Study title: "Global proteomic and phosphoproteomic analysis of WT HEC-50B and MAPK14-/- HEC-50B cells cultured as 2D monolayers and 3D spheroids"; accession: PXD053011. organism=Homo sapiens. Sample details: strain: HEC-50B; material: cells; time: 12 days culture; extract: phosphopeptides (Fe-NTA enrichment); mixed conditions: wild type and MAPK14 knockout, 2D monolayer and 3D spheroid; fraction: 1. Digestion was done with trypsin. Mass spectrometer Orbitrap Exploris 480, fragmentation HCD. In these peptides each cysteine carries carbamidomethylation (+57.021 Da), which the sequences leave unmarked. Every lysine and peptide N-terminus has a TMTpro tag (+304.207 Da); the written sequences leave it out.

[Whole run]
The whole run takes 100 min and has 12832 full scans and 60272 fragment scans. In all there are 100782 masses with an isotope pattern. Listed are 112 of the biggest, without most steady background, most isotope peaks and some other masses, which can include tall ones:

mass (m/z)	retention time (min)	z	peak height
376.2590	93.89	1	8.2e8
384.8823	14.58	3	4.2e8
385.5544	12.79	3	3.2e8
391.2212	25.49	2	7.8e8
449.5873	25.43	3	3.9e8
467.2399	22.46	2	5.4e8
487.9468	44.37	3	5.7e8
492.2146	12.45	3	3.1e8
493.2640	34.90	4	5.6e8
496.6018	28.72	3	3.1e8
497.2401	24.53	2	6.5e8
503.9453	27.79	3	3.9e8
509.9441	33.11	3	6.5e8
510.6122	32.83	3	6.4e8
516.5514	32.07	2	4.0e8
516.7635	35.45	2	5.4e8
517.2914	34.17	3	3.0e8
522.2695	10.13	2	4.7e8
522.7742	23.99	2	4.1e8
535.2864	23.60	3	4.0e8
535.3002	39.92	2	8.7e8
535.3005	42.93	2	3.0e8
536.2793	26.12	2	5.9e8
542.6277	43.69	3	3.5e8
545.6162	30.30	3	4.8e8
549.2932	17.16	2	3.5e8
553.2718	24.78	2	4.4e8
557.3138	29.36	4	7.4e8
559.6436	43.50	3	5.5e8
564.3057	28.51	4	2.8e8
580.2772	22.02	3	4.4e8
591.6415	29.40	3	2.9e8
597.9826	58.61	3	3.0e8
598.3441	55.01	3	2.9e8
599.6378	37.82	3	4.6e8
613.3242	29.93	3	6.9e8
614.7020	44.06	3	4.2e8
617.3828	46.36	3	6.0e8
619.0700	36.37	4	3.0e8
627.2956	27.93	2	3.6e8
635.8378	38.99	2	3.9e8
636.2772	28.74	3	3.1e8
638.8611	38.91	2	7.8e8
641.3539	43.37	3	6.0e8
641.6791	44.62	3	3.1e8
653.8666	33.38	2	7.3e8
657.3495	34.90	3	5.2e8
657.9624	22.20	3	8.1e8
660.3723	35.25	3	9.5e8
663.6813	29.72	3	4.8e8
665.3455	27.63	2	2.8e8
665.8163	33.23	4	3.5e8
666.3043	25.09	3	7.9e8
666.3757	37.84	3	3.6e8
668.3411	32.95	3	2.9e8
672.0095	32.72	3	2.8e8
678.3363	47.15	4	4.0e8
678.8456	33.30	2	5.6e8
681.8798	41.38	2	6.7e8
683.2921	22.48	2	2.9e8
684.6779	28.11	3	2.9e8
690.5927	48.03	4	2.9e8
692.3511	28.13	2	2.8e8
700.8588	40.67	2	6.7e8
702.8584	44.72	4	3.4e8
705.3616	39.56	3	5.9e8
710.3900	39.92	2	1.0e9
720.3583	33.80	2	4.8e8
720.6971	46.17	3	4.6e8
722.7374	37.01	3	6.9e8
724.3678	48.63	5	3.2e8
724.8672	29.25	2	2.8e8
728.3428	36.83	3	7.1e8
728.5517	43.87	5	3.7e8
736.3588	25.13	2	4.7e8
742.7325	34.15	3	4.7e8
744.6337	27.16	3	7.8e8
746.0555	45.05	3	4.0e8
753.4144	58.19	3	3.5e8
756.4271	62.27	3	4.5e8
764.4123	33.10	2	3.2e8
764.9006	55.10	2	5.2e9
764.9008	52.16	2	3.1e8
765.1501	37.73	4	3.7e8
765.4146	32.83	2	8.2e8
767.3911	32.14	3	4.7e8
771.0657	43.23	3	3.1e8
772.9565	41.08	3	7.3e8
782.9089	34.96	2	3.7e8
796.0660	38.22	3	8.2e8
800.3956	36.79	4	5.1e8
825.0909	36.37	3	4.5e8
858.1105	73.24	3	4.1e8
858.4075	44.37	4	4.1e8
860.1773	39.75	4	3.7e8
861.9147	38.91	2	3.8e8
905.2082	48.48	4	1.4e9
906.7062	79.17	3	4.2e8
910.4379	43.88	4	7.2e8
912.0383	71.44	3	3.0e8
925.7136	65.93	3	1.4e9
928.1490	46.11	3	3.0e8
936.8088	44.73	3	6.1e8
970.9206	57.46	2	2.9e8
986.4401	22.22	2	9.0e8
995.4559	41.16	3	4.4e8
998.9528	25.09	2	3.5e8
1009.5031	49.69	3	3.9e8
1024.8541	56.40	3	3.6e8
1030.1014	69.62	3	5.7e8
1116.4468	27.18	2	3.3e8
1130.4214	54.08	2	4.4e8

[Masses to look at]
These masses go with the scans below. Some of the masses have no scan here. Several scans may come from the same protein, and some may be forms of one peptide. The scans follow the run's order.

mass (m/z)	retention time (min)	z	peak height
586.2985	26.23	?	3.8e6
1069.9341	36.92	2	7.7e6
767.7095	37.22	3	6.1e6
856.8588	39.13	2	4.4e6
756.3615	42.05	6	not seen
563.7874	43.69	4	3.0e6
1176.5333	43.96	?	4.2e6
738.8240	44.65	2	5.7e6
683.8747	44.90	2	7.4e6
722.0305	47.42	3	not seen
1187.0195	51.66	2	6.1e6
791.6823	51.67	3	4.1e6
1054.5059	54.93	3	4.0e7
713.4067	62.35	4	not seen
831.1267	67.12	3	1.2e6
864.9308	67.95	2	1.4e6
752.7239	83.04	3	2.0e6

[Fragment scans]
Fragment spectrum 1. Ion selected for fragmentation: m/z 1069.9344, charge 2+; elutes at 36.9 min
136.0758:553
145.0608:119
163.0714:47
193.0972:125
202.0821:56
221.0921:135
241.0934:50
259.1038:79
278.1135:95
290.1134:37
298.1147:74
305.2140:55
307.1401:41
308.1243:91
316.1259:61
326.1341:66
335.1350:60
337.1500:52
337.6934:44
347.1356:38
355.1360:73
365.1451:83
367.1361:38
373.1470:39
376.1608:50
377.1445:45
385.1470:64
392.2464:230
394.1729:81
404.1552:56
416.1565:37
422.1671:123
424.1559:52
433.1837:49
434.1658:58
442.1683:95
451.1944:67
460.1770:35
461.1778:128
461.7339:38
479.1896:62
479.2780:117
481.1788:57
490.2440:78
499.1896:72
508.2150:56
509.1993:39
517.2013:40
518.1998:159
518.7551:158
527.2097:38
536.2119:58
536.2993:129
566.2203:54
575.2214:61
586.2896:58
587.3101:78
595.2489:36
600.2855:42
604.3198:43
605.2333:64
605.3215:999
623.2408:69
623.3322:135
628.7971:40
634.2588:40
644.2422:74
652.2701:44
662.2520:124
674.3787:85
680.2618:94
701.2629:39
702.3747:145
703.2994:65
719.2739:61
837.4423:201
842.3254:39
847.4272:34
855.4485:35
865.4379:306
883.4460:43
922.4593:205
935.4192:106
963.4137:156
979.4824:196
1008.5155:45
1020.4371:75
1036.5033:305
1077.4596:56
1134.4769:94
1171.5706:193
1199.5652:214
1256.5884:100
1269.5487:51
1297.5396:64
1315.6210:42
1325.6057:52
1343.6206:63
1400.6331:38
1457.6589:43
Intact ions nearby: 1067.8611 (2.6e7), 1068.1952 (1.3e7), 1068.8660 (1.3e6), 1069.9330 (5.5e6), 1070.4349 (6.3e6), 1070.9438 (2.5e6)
What each peak is: 163.0714 y2 +GS, 326.1341 y3 +Y, 527.2097 y6 +SGG, 842.3254 y11, 392.2464 b1 +S, 479.2780 b2 +S, 536.2993 b3 +G, 703.2994 b4 +S[Phospho], 963.4137 b6 +PY, 1020.4371 b7 +G, 1077.4596 b8 +G, 1134.4769 b9 +G, 1297.5396 b10 +Y, 145.0608 y2-H2O, 308.1243 y3-H2O, 365.1451 y4-H2O, 422.1671 y5-H2O, 509.1993 y6-H2O, 566.2203 y7-H2O, 623.2408 y8-H2O, 680.2618 y9-H2O, 605.3215 b4-H3PO4, 702.3747 b5-H3PO4, 865.4379 b6-H3PO4, 922.4593 b7-H3PO4, 979.4824 b8-H3PO4, 1036.5033 b9-H3PO4, 1199.5652 b10-H3PO4, 1256.5884 b11-H3PO4, 1343.6206 b12-H3PO4, 1400.6331 b13-H3PO4, 1457.6589 b14-H3PO4, 935.4192 a6, 1269.5487 a10, 193.0972 int. YG-CO, 202.0821 int. GSG, 221.0921 int. YG, 259.1038 int. GSGG, 278.1135 int. YGG, 335.1350 int. YGGG, 595.2489 int. PYGGGY, 136.0758 Imm-Y, 305.2140 whole tag
Call: SSGS[Phospho]PYGGGYGSGGGSGGYGS
Match confidence: confident
From: Heterogeneous nuclear ribonucleoprotein A3 (HNRNPA3, P51991)

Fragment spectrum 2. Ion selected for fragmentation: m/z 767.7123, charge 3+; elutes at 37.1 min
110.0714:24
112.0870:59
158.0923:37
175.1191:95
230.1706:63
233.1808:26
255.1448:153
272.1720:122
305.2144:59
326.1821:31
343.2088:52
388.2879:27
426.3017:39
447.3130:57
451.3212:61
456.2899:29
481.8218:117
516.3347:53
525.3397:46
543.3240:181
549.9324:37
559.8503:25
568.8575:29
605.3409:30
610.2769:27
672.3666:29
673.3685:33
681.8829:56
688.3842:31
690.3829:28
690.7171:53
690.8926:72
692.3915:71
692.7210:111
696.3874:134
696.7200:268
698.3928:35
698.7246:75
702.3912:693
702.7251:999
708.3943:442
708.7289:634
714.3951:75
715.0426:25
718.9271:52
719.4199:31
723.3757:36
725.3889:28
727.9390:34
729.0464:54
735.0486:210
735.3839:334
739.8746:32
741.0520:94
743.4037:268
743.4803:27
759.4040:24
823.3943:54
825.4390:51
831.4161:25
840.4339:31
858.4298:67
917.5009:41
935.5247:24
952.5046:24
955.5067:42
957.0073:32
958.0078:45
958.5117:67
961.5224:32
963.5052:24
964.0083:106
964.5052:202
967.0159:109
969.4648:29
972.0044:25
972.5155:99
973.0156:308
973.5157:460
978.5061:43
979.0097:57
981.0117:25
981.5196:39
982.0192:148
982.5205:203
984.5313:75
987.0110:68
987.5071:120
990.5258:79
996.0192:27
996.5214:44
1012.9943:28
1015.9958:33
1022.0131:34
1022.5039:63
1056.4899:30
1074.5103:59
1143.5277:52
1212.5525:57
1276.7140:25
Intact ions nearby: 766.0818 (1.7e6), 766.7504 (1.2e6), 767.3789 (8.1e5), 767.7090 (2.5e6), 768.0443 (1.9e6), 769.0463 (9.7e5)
What each peak is: 175.1191 y1 +R, 272.1720 y2 +P, 343.2088 y3 +A, 456.2899 y4 +L, 543.3240 y5 +S, 672.3666 y6 +E, 743.4037 y7 +A, 858.4298 y8 +D, 447.3130 b2 2+ +KR, 158.0923 y1-NH3, 255.1448 y2-NH3, 326.1821 y3-NH3, 725.3889 y7-H2O, 969.4648 y9-H2O, 1056.4899 y10-H3PO4, 1143.5277 y11-H3PO4, 481.8218 b3-H3PO4 2+, 525.3397 b4-H3PO4 2+, 735.0486 parent-H3PO4 3+, 112.0870 Imm-R-NH3, 305.2144 whole tag, 735.3839 parent-H3PO4 3+ iso1
Call: KRS[Phospho]SS[Phospho]EDAESLAPR
Match confidence: leaning
Could also be: KRS[Phospho]S[Phospho]SEDAESLAPR, doubtful
The peaks do not settle the modification site.
From: La-related protein 7 (LARP7, Q4G0J3)

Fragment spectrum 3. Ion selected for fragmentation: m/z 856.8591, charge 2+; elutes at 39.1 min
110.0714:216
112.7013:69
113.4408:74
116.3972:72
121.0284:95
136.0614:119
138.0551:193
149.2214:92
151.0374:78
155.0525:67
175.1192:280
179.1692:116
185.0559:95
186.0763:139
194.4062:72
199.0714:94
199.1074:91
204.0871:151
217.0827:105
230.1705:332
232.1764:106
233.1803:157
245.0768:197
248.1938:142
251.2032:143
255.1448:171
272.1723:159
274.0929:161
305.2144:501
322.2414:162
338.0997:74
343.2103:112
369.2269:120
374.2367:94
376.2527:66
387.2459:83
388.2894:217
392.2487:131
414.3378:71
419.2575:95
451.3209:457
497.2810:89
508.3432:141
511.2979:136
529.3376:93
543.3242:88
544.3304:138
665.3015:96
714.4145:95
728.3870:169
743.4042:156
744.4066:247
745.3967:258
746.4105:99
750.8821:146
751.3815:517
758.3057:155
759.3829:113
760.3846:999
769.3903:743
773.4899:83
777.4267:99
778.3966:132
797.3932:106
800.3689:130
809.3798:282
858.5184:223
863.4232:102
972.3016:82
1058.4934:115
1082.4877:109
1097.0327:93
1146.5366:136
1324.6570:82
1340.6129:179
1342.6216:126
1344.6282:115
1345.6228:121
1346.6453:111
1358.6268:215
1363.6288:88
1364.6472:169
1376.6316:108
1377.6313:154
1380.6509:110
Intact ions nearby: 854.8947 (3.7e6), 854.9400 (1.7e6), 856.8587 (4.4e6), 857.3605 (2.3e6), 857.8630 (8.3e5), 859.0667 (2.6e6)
What each peak is: 175.1192 y1 +R, 272.1723 y2 +P, 343.2103 y3 +A, 543.3242 y5 +SL, 743.4042 y7 +AE, 392.2487 b1 +S, 255.1448 y2-NH3, 305.2144 whole tag
Call: SS[Phospho]S[Phospho]EDAESLAPR
Match confidence: tentative
Could also be: S[Phospho]SS[Phospho]EDAESLAPR, doubtful; S[Phospho]S[Phospho]SEDAESLAPR, doubtful
The peaks do not settle the modification site.
From: La-related protein 7 (LARP7, Q4G0J3)

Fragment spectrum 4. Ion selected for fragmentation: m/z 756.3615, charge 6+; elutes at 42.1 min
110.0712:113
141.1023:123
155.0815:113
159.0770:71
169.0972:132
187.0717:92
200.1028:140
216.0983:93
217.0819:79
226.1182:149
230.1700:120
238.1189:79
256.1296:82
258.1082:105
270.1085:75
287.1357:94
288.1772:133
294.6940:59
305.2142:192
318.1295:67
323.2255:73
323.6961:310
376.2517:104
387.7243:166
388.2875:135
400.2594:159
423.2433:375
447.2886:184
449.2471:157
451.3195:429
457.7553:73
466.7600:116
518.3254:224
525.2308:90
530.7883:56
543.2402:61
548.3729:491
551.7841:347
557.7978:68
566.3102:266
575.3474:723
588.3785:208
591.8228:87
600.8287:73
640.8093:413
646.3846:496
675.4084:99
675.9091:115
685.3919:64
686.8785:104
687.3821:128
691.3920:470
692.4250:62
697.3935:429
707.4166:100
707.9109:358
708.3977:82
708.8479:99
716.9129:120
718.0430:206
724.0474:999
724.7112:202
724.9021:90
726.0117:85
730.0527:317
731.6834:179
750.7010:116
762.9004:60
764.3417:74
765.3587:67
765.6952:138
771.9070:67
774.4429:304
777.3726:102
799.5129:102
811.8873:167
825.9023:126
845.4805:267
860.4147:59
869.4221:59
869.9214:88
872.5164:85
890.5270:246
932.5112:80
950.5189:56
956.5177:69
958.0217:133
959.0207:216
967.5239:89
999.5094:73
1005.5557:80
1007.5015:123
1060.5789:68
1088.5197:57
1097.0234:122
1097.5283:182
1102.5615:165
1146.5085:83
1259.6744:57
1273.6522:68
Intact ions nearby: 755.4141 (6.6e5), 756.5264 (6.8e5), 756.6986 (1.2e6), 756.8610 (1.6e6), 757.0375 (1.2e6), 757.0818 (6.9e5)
What each peak is: 451.3195 y1 +K, 588.3785 y2 +H, 294.6940 y2 2+, 423.2433 y4 2+ +QE, 1102.5615 y6 +PC, 551.7841 y6 2+, 764.3417 y18 3+, 376.2517 b1 +A, 447.2886 b2 +A, 518.3254 b3 +A, 575.3474 b4 +G, 646.3846 b5 +A, 774.4429 b6 +Q, 845.4805 b7 +A, 932.5112 b8 +S, 1060.5789 b9 +Q, 1259.6744 b11 +AQ, 708.8479 y10-H3PO4 2+, 777.3726 y11-H3PO4 2+, 825.9023 y12-H3PO4 2+, 869.4221 y13-H3PO4 2+, 1097.0234 y18-H3PO4 2+, 200.1028 int. AAG, 226.1182 int. AGP, 238.1189 int. PAS-H2O, 256.1296 int. PAS, 258.1082 int. GEA, 287.1357 int. QAS, 318.1295 int. SET, 543.2402 int. PAGTES, 110.0712 Imm-H, 305.2142 whole tag, 869.9214 y13-H3PO4 2+ iso1, 1097.5283 y18-H3PO4 2+ iso1
Call: AAAGAQASQAQLGEAAGPASETPAGTESPHSSAS[Phospho]PCQEHK
Match confidence: tentative
Could also be: AAAGAQASQAQLGEAAGPASETPAGTESPHS[Phospho]SASPCQEHK, doubtful; AAAGAQASQAQLGEAAGPASETPAGTESPHSS[Phospho]ASPCQEHK, doubtful
The peaks do not settle the modification site.
From: Hepatocyte nuclear factor 3-beta (FOXA2, Q9Y261)

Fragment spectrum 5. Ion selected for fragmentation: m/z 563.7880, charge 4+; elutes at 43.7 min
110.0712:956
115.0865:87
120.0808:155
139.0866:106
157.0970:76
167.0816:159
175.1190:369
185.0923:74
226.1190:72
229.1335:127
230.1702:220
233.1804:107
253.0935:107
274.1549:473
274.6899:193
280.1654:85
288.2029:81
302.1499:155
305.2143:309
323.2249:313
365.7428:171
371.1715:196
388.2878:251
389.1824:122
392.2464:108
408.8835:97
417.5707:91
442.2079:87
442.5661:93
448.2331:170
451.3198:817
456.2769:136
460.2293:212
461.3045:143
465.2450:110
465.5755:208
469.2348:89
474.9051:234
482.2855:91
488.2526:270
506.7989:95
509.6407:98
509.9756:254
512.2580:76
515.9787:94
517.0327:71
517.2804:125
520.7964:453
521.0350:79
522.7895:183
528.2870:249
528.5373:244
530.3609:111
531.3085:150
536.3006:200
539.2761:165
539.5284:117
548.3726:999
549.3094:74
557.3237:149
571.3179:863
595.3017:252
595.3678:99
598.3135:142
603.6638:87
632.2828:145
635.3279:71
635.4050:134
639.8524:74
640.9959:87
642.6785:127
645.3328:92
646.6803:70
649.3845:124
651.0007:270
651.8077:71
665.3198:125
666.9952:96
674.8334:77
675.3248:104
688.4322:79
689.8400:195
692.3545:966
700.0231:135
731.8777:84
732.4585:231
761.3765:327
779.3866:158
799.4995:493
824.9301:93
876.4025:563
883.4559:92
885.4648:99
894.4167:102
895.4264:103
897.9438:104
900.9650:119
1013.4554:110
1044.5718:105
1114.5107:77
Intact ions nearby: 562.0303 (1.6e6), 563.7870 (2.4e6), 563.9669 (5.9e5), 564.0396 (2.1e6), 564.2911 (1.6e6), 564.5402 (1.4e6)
What each peak is: none made
Call: no peptide assigned

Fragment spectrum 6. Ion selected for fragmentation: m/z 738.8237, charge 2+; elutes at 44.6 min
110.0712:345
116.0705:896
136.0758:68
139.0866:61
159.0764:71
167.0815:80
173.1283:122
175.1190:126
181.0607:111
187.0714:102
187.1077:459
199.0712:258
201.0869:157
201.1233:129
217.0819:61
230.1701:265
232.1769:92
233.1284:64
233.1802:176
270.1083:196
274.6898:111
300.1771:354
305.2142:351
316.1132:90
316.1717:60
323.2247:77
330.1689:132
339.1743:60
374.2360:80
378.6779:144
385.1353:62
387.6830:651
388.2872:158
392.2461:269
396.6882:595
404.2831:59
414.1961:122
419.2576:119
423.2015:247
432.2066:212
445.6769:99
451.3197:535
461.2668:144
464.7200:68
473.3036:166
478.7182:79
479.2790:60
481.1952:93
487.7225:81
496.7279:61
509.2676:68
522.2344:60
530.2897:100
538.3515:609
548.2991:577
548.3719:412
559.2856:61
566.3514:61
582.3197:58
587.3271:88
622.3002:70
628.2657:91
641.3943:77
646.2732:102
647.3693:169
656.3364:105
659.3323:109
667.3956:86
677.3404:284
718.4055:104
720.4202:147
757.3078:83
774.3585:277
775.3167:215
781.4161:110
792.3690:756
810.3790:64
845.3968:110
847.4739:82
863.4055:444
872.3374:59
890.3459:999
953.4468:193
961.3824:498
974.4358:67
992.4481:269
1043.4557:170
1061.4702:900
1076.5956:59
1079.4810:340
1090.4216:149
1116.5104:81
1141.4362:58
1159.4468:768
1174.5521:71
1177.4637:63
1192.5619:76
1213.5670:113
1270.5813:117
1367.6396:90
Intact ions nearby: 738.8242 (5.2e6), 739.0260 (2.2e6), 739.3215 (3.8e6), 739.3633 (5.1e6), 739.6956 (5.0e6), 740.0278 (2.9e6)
What each peak is: 116.0705 y1 +P, 187.1077 y2 +A, 392.2461 b1 +S, 646.2732 b3 +S[Phospho]S, 775.3167 b4 +E, 890.3459 b5 +D, 961.3824 b6 +A, 1090.4216 b7 +E, 1177.4637 b8 +S, 461.2668 b2-H3PO4, 548.2991 b3-H3PO4, 628.2657 b3-H2O, 677.3404 b4-H3PO4, 757.3078 b4-H2O, 792.3690 b5-H3PO4, 872.3374 b5-H2O, 863.4055 b6-H3PO4, 992.4481 b7-H3PO4, 1079.4810 b8-H3PO4, 1159.4468 b8-H2O, 1192.5619 b9-H3PO4, 316.1132 int. EDA, 305.2142 whole tag
Call: SS[Phospho]SEDAESLAP
Match confidence: leaning
Could also be: SSS[Phospho]EDAESLAP, doubtful
The peaks do not settle the modification site.
From: La-related protein 7 (LARP7, Q4G0J3)

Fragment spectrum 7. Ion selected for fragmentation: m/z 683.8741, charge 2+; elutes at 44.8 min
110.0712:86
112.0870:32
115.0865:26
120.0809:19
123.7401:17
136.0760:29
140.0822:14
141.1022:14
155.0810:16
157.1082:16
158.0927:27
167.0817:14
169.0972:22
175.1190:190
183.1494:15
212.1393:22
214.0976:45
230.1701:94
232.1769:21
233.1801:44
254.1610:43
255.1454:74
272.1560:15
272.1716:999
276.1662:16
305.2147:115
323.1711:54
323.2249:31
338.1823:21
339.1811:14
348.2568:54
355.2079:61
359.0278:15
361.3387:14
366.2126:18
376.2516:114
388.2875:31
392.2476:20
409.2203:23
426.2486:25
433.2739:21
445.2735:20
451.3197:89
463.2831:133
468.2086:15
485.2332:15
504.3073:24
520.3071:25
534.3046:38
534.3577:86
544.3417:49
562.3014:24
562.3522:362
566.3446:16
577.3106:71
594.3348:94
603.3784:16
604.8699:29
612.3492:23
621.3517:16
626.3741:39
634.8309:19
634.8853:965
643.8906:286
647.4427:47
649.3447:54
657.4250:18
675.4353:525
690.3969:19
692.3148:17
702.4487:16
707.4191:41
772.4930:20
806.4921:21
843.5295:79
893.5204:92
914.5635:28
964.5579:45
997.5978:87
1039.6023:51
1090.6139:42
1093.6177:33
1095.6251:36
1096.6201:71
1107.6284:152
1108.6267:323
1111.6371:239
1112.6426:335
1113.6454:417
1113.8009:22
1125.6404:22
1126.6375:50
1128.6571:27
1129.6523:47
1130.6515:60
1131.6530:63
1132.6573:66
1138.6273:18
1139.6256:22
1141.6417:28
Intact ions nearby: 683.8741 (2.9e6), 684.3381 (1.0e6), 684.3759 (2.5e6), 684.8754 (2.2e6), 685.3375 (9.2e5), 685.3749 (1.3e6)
What each peak is: 175.1190 y1 +R, 272.1716 y2 +P, 692.3148 y6, 376.2516 b1 +A, 463.2831 b2 +S, 562.3522 b3 +V, 675.4353 b4 +L, 772.4930 b5 +P, 843.5295 b6 +A, 914.5635 b7 +A, 157.1082 y1-H2O, 158.0927 y1-NH3, 254.1610 y2-H2O, 255.1454 y2-NH3, 355.2079 y3-H3PO4, 426.2486 y4-H3PO4, 594.3348 y6-H3PO4, 707.4191 y7-H3PO4, 806.4921 y8-H3PO4, 893.5204 y9-H3PO4, 445.2735 b2-H2O, 544.3417 b3-H2O, 657.4250 b4-H2O, 997.5978 b8-H3PO4, 348.2568 a1, 534.3577 a3, 647.4427 a4, 634.8853 parent-H3PO4 2+, 141.1022 int. PA-CO, 169.0972 int. PA, 112.0870 Imm-R-NH3, 305.2147 whole tag
Call: ASVLPAAT[Phospho]PR
Match confidence: confident
From: cAMP-dependent protein kinase type II-alpha regulatory subunit (PRKAR2A, P13861)

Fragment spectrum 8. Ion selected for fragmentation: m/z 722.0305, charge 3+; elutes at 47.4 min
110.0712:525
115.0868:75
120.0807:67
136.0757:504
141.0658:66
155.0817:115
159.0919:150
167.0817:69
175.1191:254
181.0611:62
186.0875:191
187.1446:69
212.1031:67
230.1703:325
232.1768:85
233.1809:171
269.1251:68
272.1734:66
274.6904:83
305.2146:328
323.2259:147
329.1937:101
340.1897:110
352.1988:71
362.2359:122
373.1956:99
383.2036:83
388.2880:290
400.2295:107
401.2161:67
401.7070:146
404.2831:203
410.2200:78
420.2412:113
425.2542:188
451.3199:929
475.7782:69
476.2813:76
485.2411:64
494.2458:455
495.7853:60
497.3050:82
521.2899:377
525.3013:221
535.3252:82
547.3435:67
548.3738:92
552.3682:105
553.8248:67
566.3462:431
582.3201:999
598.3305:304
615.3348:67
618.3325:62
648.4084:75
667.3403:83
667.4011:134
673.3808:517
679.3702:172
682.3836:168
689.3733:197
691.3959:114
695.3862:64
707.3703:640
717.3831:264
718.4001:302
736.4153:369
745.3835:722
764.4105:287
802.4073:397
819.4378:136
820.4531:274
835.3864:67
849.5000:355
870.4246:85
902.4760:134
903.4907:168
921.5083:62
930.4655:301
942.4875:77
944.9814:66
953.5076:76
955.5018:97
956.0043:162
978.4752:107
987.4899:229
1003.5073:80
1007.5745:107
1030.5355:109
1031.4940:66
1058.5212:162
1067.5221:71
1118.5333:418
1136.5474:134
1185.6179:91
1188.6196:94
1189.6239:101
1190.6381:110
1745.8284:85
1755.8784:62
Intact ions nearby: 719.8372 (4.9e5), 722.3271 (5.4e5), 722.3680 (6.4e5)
What each peak is: 451.3199 y1 +K, 566.3462 y2 +D, 667.4011 y3 +T, 362.2359 b1 +G, 525.3013 b2 +Y, 582.3201 b3 +G, 745.3835 b4 +Y, 802.4073 b5 +G, 930.4655 b6 +Q, 987.4899 b7 +G, 1058.5212 b8 +A, 736.4153 y4-H3PO4, 849.5000 y5-H3PO4, 425.2542 y5-H3PO4 2+, 1031.4940 y6-NH3, 475.7782 y6-H3PO4 2+, 1007.5745 y7-H3PO4, 497.3050 a2, 186.0875 int. GAG, 136.0757 Imm-Y, 305.2146 whole tag, 476.2813 y6-H3PO4 2+ iso1
Call: GYGYGQGAGTLS[Phospho]TDK with an M+1 precursor
Match confidence: confident
From: Cysteine and glycine-rich protein 1 (CSRP1, P21291)

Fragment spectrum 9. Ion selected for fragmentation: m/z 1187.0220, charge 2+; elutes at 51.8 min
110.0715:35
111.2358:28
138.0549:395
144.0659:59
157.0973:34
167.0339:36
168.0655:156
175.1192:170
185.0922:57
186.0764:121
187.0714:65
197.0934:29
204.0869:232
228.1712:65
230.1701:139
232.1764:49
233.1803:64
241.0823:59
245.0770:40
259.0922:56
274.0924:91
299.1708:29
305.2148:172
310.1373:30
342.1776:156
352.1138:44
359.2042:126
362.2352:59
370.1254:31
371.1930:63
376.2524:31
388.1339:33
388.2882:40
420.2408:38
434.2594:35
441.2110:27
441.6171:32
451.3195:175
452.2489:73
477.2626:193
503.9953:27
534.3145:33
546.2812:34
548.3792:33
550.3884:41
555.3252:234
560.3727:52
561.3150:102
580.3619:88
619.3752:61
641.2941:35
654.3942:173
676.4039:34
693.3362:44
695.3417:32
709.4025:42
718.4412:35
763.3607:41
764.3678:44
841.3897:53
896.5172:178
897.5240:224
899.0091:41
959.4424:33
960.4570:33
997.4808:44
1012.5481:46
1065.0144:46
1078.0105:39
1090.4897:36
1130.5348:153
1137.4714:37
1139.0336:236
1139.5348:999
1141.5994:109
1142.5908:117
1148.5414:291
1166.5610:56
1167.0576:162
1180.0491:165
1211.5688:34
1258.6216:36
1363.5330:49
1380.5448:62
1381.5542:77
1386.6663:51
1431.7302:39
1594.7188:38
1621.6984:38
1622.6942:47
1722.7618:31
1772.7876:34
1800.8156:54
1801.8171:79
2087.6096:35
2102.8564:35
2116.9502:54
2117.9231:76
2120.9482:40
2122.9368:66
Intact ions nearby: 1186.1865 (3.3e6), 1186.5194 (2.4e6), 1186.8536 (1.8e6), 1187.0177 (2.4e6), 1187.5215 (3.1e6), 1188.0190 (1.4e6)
What each peak is: 175.1192 y1 +R, 359.2042 y3 +PS, 555.3252 y5 +PV, 654.3942 y6 +V, 896.5172 y8 +LE, 362.2352 b1 +G, 477.2626 b2 +D, 693.3362 b4 +SE, 342.1776 y3-NH3, 546.2812 b3-H2O, 305.2148 whole tag
Call: GDSES[Phospho]EEDEDLEVPVPSR
Match confidence: fairly confident
From: cAMP-dependent protein kinase type II-alpha regulatory subunit (PRKAR2A, P13861)

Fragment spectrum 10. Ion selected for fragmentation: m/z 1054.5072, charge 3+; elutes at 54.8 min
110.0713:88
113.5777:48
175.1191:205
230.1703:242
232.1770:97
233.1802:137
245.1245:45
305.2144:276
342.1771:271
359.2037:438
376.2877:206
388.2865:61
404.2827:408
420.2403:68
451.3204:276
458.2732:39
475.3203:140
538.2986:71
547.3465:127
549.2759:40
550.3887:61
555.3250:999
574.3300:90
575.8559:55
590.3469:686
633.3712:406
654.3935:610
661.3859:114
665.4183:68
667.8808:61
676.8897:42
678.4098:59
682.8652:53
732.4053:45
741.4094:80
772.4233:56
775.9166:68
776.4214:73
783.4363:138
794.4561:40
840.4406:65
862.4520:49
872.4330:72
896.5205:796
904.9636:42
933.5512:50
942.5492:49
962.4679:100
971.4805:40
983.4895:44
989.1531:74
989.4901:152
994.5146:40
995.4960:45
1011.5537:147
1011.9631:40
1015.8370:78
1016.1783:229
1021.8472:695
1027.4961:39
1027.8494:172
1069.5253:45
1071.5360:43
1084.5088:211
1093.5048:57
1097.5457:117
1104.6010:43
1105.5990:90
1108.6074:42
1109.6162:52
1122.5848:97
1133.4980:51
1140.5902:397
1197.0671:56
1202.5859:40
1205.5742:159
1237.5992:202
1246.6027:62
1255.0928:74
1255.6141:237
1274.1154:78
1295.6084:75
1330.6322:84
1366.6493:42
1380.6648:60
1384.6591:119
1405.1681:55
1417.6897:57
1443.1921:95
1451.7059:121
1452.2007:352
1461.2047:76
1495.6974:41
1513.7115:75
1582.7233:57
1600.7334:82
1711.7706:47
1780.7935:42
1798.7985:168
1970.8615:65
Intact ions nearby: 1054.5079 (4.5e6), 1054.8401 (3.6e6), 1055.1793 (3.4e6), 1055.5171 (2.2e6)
Relative to scan 9, the neutral mass is about 788.47 Da heavier. Recurring here: scan 9's y1, y3, y5, y6 and y8.
What each peak is: 175.1191 y1 +R, 359.2037 y3 +PS, 458.2732 y4 +V, 555.3250 y5 +P, 654.3935 y6 +V, 783.4363 y7 +E, 896.5205 y8 +L, 1011.5537 y9 +D, 1140.5902 y10 +E, 1255.6141 y11 +D, 1384.6591 y12 +E, 1513.7115 y13 +E, 1600.7334 y14 +S, 404.2827 b1 +V, 475.3203 b2 +A, 590.3469 b3 +D, 661.3859 b4 +A, 547.3465 b5 2+ +K, 575.8559 b6 2+ +G, 633.3712 b7 2+ +D, 1133.4980 b15 2+, 245.1245 y2-NH3, 342.1771 y3-NH3, 538.2986 y5-NH3, 994.5146 y9-NH3, 1122.5848 y10-H2O, 1237.5992 y11-H2O, 1366.6493 y12-H2O, 1495.6974 y13-H2O, 1582.7233 y14-H2O, 1711.7706 y15-H2O, 1798.7985 y16-H3PO4, 1970.8615 y18-H3PO4, 1330.6322 y22-H3PO4 2+, 667.8808 b8-H3PO4 2+, 732.4053 b9-H3PO4 2+, 775.9166 b10-H3PO4 2+, 840.4406 b11-H3PO4 2+, 904.9636 b12-H3PO4 2+, 962.4679 b13-H3PO4 2+, 1084.5088 b15-H3PO4 2+, 1205.5742 b17-H3PO4 2+, 376.2877 a1, 1021.8472 parent-H3PO4 3+, 305.2144 whole tag, 776.4214 b10-H3PO4 2+ iso1
Call: VADAKGDS[Phospho]ESEEDEDLEVPVPSR
Match confidence: leaning
Could also be: VADAKGDSES[Phospho]EEDEDLEVPVPSR, doubtful
The peaks do not settle the modification site.
From: cAMP-dependent protein kinase type II-alpha regulatory subunit (PRKAR2A, P13861)

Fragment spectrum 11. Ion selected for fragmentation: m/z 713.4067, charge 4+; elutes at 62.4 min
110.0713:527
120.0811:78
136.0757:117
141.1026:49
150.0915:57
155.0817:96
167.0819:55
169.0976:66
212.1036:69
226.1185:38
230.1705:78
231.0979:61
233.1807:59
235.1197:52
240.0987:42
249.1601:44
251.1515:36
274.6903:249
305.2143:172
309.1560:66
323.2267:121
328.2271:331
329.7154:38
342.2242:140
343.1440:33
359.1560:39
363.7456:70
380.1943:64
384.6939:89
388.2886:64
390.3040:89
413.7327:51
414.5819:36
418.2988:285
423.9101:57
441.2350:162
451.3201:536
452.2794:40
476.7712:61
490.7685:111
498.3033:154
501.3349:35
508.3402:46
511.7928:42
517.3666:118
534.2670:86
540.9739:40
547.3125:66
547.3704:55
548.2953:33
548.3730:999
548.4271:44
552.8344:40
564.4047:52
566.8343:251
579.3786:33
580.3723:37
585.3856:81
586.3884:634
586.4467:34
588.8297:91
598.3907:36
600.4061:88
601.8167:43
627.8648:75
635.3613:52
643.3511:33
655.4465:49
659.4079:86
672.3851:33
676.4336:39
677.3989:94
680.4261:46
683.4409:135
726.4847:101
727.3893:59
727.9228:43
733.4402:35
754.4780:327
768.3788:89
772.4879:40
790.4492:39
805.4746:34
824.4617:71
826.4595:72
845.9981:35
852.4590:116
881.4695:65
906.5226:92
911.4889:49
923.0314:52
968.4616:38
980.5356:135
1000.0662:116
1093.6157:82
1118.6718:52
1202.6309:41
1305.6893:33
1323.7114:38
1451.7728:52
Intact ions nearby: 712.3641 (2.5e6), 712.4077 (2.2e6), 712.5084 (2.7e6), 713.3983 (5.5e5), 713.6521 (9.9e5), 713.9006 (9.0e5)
What each peak is: 451.3201 y1 +K, 548.3730 y2 +P, 274.6903 y2 2+, 676.4336 y3 +Q, 805.4746 y4 +E, 906.5226 y5 +T, 1118.6718 y7 +VI, 733.4402 y10 2+ +PHL, 845.9981 y12 2+ +PQ, 923.0314 y14 2+ +PG, 1000.0662 y16 2+ +PG, 418.2988 b1 +L, 517.3666 b2 +V, 852.4590 b5 +S[Phospho]PA, 659.4079 y3-NH3, 586.3884 b3-H3PO4, 683.4409 b4-H3PO4, 754.4780 b5-H3PO4, 390.3040 a1, 824.4617 a5, 141.1026 int. PA-CO, 155.0817 int. PG, 169.0976 int. PA, 212.1036 int. GPG, 226.1185 int. PQ, 231.0979 int. TE, 235.1197 int. PH, 251.1515 int. HL, 309.1560 int. PGPG, 359.1560 int. TEQ, 380.1943 int. PGPQ, 534.2670 int. PGPGPQ, 672.3851 int. PQPHLV, 110.0713 Imm-H, 305.2143 whole tag
Call: LVS[Phospho]PAPGPGPQPHLVITEQPK
Match confidence: fairly confident
From: Transcription factor RelB (RELB, Q01201)

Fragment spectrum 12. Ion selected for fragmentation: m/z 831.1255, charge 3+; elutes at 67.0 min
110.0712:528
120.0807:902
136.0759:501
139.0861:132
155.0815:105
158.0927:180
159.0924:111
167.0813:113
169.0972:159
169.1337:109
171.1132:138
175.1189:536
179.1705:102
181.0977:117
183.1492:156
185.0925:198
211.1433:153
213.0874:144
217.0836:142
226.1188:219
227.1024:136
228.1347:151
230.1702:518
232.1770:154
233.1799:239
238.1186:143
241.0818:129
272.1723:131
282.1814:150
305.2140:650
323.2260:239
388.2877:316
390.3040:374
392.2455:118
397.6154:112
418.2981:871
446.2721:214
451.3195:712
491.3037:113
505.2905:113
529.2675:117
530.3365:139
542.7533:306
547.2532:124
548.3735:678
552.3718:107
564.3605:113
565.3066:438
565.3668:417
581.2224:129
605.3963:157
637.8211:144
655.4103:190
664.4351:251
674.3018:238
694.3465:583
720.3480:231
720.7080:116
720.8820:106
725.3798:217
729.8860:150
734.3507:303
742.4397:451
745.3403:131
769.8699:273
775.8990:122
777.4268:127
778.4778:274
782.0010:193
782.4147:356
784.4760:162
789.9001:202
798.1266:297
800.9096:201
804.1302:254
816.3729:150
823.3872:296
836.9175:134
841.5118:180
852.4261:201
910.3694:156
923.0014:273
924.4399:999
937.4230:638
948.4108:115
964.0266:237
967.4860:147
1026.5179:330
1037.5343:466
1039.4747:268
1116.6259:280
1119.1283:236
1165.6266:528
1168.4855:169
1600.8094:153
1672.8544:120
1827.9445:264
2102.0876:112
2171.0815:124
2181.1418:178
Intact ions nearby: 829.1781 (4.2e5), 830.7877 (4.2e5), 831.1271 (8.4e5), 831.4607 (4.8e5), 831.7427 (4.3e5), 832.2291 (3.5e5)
What each peak is: 175.1189 y1 +R, 565.3066 y4 +YNL, 694.3465 y5 +E, 823.3872 y6 +E, 924.4399 y7 +T, 1039.4747 y8 +D, 1600.8094 y10 +KE, 800.9096 y10 2+, 1827.9445 y13 +GGI, 1037.5343 y15 2+ +FV, 418.2981 b1 +I, 565.3668 b2 +F, 664.4351 b3 +V, 778.4778 b5 +GG, 784.4760 b9 2+, 964.0266 b12 2+ +TEE, 158.0927 y1-NH3, 390.3040 a1, 228.1347 int. GGI, 120.0807 Imm-F, 136.0759 Imm-Y, 305.2140 whole tag
Call: IFVGGIKEDTEEYNLR
Match confidence: confident
From: Heterogeneous nuclear ribonucleoprotein A3 (HNRNPA3, P51991)

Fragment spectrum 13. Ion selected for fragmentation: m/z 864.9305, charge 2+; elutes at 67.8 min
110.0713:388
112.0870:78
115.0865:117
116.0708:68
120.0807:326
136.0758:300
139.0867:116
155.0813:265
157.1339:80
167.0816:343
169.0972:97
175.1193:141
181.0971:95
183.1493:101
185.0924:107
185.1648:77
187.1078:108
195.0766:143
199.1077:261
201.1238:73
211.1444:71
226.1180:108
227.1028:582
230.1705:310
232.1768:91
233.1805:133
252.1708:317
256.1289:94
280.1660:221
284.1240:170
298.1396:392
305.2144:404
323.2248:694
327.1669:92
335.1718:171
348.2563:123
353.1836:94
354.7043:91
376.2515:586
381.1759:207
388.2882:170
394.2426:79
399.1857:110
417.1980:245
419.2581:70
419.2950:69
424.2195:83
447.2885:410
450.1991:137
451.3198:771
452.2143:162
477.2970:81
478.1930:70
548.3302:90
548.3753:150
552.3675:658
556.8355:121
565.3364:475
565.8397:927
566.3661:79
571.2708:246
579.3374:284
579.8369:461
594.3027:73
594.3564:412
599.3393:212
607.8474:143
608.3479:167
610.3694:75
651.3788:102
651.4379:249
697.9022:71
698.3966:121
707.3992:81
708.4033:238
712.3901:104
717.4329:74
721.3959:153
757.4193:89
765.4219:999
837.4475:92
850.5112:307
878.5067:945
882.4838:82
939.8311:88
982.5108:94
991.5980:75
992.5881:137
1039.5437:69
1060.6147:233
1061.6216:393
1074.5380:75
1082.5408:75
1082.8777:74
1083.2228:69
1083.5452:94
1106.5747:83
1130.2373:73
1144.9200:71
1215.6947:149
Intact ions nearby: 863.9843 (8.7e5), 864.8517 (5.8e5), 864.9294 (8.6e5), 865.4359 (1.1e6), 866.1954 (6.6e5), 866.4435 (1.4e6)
What each peak is: 417.1980 y4, 571.2708 y6 +PG, 376.2515 b1 +A, 447.2885 b2 +A, 594.3564 b3 +F, 651.3788 b4 +G, 708.4033 b5 +G, 765.4219 b6 +G, 878.5067 b7 +L, 991.5980 b8 +L, 399.1857 y4-H2O, 1060.6147 b9-H3PO4, 348.2563 a1, 419.2950 a2, 566.3661 a3, 850.5112 a7, 284.1240 int. GPE, 298.1396 int. PEA, 381.1759 int. PGPE, 452.2143 int. PGPEA, 120.0807 Imm-F, 305.2144 whole tag
Call: AAFGGGLLS[Phospho]PGPEAT
Match confidence: confident
From: Transcription factor RelB (RELB, Q01201)

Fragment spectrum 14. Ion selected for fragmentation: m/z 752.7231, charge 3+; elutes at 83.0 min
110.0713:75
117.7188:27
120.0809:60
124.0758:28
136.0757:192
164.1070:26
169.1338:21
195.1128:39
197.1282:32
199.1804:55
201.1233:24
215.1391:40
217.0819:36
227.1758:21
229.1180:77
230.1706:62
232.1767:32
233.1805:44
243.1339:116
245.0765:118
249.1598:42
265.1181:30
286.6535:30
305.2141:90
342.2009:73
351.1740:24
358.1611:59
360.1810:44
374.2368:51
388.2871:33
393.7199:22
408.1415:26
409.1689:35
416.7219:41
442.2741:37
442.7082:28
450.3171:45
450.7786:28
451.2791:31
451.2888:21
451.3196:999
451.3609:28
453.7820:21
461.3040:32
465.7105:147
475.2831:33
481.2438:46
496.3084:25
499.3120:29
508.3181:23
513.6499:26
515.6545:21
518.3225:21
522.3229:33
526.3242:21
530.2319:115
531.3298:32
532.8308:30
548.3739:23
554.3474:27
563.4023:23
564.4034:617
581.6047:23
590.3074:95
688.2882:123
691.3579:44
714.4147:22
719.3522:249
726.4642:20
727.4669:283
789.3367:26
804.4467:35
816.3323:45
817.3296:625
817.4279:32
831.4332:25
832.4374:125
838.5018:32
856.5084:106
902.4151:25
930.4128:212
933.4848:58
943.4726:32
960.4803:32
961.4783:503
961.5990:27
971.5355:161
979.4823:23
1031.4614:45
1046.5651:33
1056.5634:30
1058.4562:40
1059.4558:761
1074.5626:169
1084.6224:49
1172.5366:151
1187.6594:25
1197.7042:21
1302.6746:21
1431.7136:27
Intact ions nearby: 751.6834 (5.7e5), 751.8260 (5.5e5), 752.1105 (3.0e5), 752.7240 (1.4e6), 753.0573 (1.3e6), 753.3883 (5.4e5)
What each peak is: 451.3196 y1 +K, 564.4034 y2 +I, 727.4669 y3 +Y, 856.5084 y4 +E, 971.5355 y5 +D, 1084.6224 y6 +I, 1197.7042 y7 +I, 688.2882 b3 +S[Phospho]TD, 817.3296 b4 +E, 930.4128 b5 +L, 1059.4558 b6 +E, 1172.5366 b7 +I, 838.5018 y4-H2O, 475.2831 b2-H3PO4, 590.3074 b3-H3PO4, 719.3522 b4-H3PO4, 832.4374 b5-H3PO4, 961.4783 b6-H3PO4, 1074.5626 b7-H3PO4, 1302.6746 b9-H3PO4, 1431.7136 b10-H3PO4, 789.3367 a4, 902.4151 a5, 1031.4614 a6, 199.1804 int. II-CO, 201.1233 int. ID-CO, 215.1391 int. EL-CO, 217.0819 int. TD, 227.1758 int. II, 229.1180 int. ID, 243.1339 int. EL, 245.0765 int. DE, 342.2009 int. IID, 358.1611 int. DEL, 408.1415 int. DEY, 136.0757 Imm-Y, 305.2141 whole tag
Call: S[Phospho]TDELEIIDEYIK
Match confidence: fairly confident
Could also be: ST[Phospho]DELEIIDEYIK, doubtful
The peaks do not settle the modification site.
From: Transcription factor RelB (RELB, Q01201)

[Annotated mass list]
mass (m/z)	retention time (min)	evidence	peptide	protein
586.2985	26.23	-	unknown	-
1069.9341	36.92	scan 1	SSGS[Phospho]PYGGGYGSGGGSGGYGS	HNRNPA3
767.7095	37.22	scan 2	KRS[Phospho]SS[Phospho]EDAESLAPR (site uncertain)	LARP7
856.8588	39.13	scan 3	SS[Phospho]S[Phospho]EDAESLAPR (site uncertain)	LARP7
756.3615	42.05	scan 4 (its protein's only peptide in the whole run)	AAAGAQASQAQLGEAAGPASETPAGTESPHSSAS[Phospho]PCQEHK (site uncertain)	FOXA2 (rests on one peptide)
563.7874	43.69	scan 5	unknown	-
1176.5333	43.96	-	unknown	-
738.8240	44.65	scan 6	SS[Phospho]SEDAESLAP (site uncertain)	LARP7
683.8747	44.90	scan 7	ASVLPAAT[Phospho]PR	PRKAR2A
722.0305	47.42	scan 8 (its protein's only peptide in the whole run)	GYGYGQGAGTLS[Phospho]TDK with an M+1 precursor	CSRP1 (rests on one peptide)
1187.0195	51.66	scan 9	GDSES[Phospho]EEDEDLEVPVPSR	PRKAR2A
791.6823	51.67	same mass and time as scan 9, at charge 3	GDSES[Phospho]EEDEDLEVPVPSR	PRKAR2A
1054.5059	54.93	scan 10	VADAKGDS[Phospho]ESEEDEDLEVPVPSR (site uncertain)	PRKAR2A
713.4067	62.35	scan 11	LVS[Phospho]PAPGPGPQPHLVITEQPK	RELB
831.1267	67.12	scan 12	IFVGGIKEDTEEYNLR	HNRNPA3
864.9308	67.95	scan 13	AAFGGGLLS[Phospho]PGPEAT	RELB
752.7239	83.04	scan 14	S[Phospho]TDELEIIDEYIK (site uncertain)	RELB

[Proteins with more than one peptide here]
- Scans 1 and 12: 2 peptides of Heterogeneous nuclear ribonucleoprotein A3 (HNRNPA3, P51991). These scans cover residues 128-143 and 355-375 of its 378 residues.
- Scans 2, 3 and 6: 3 peptides of La-related protein 7 (LARP7, Q4G0J3). These scans cover residues 296-309 of its 582 residues.
- Scans 7, 9 and 10: 3 peptides of cAMP-dependent protein kinase type II-alpha regulatory subunit (PRKAR2A, P13861). These scans cover residues 47-56 and 71-93 of its 404 residues.
- Scans 11, 13 and 14: 3 peptides of Transcription factor RelB (RELB, Q01201). These scans cover residues 50-62, 114-134 and 565-579 of its 579 residues.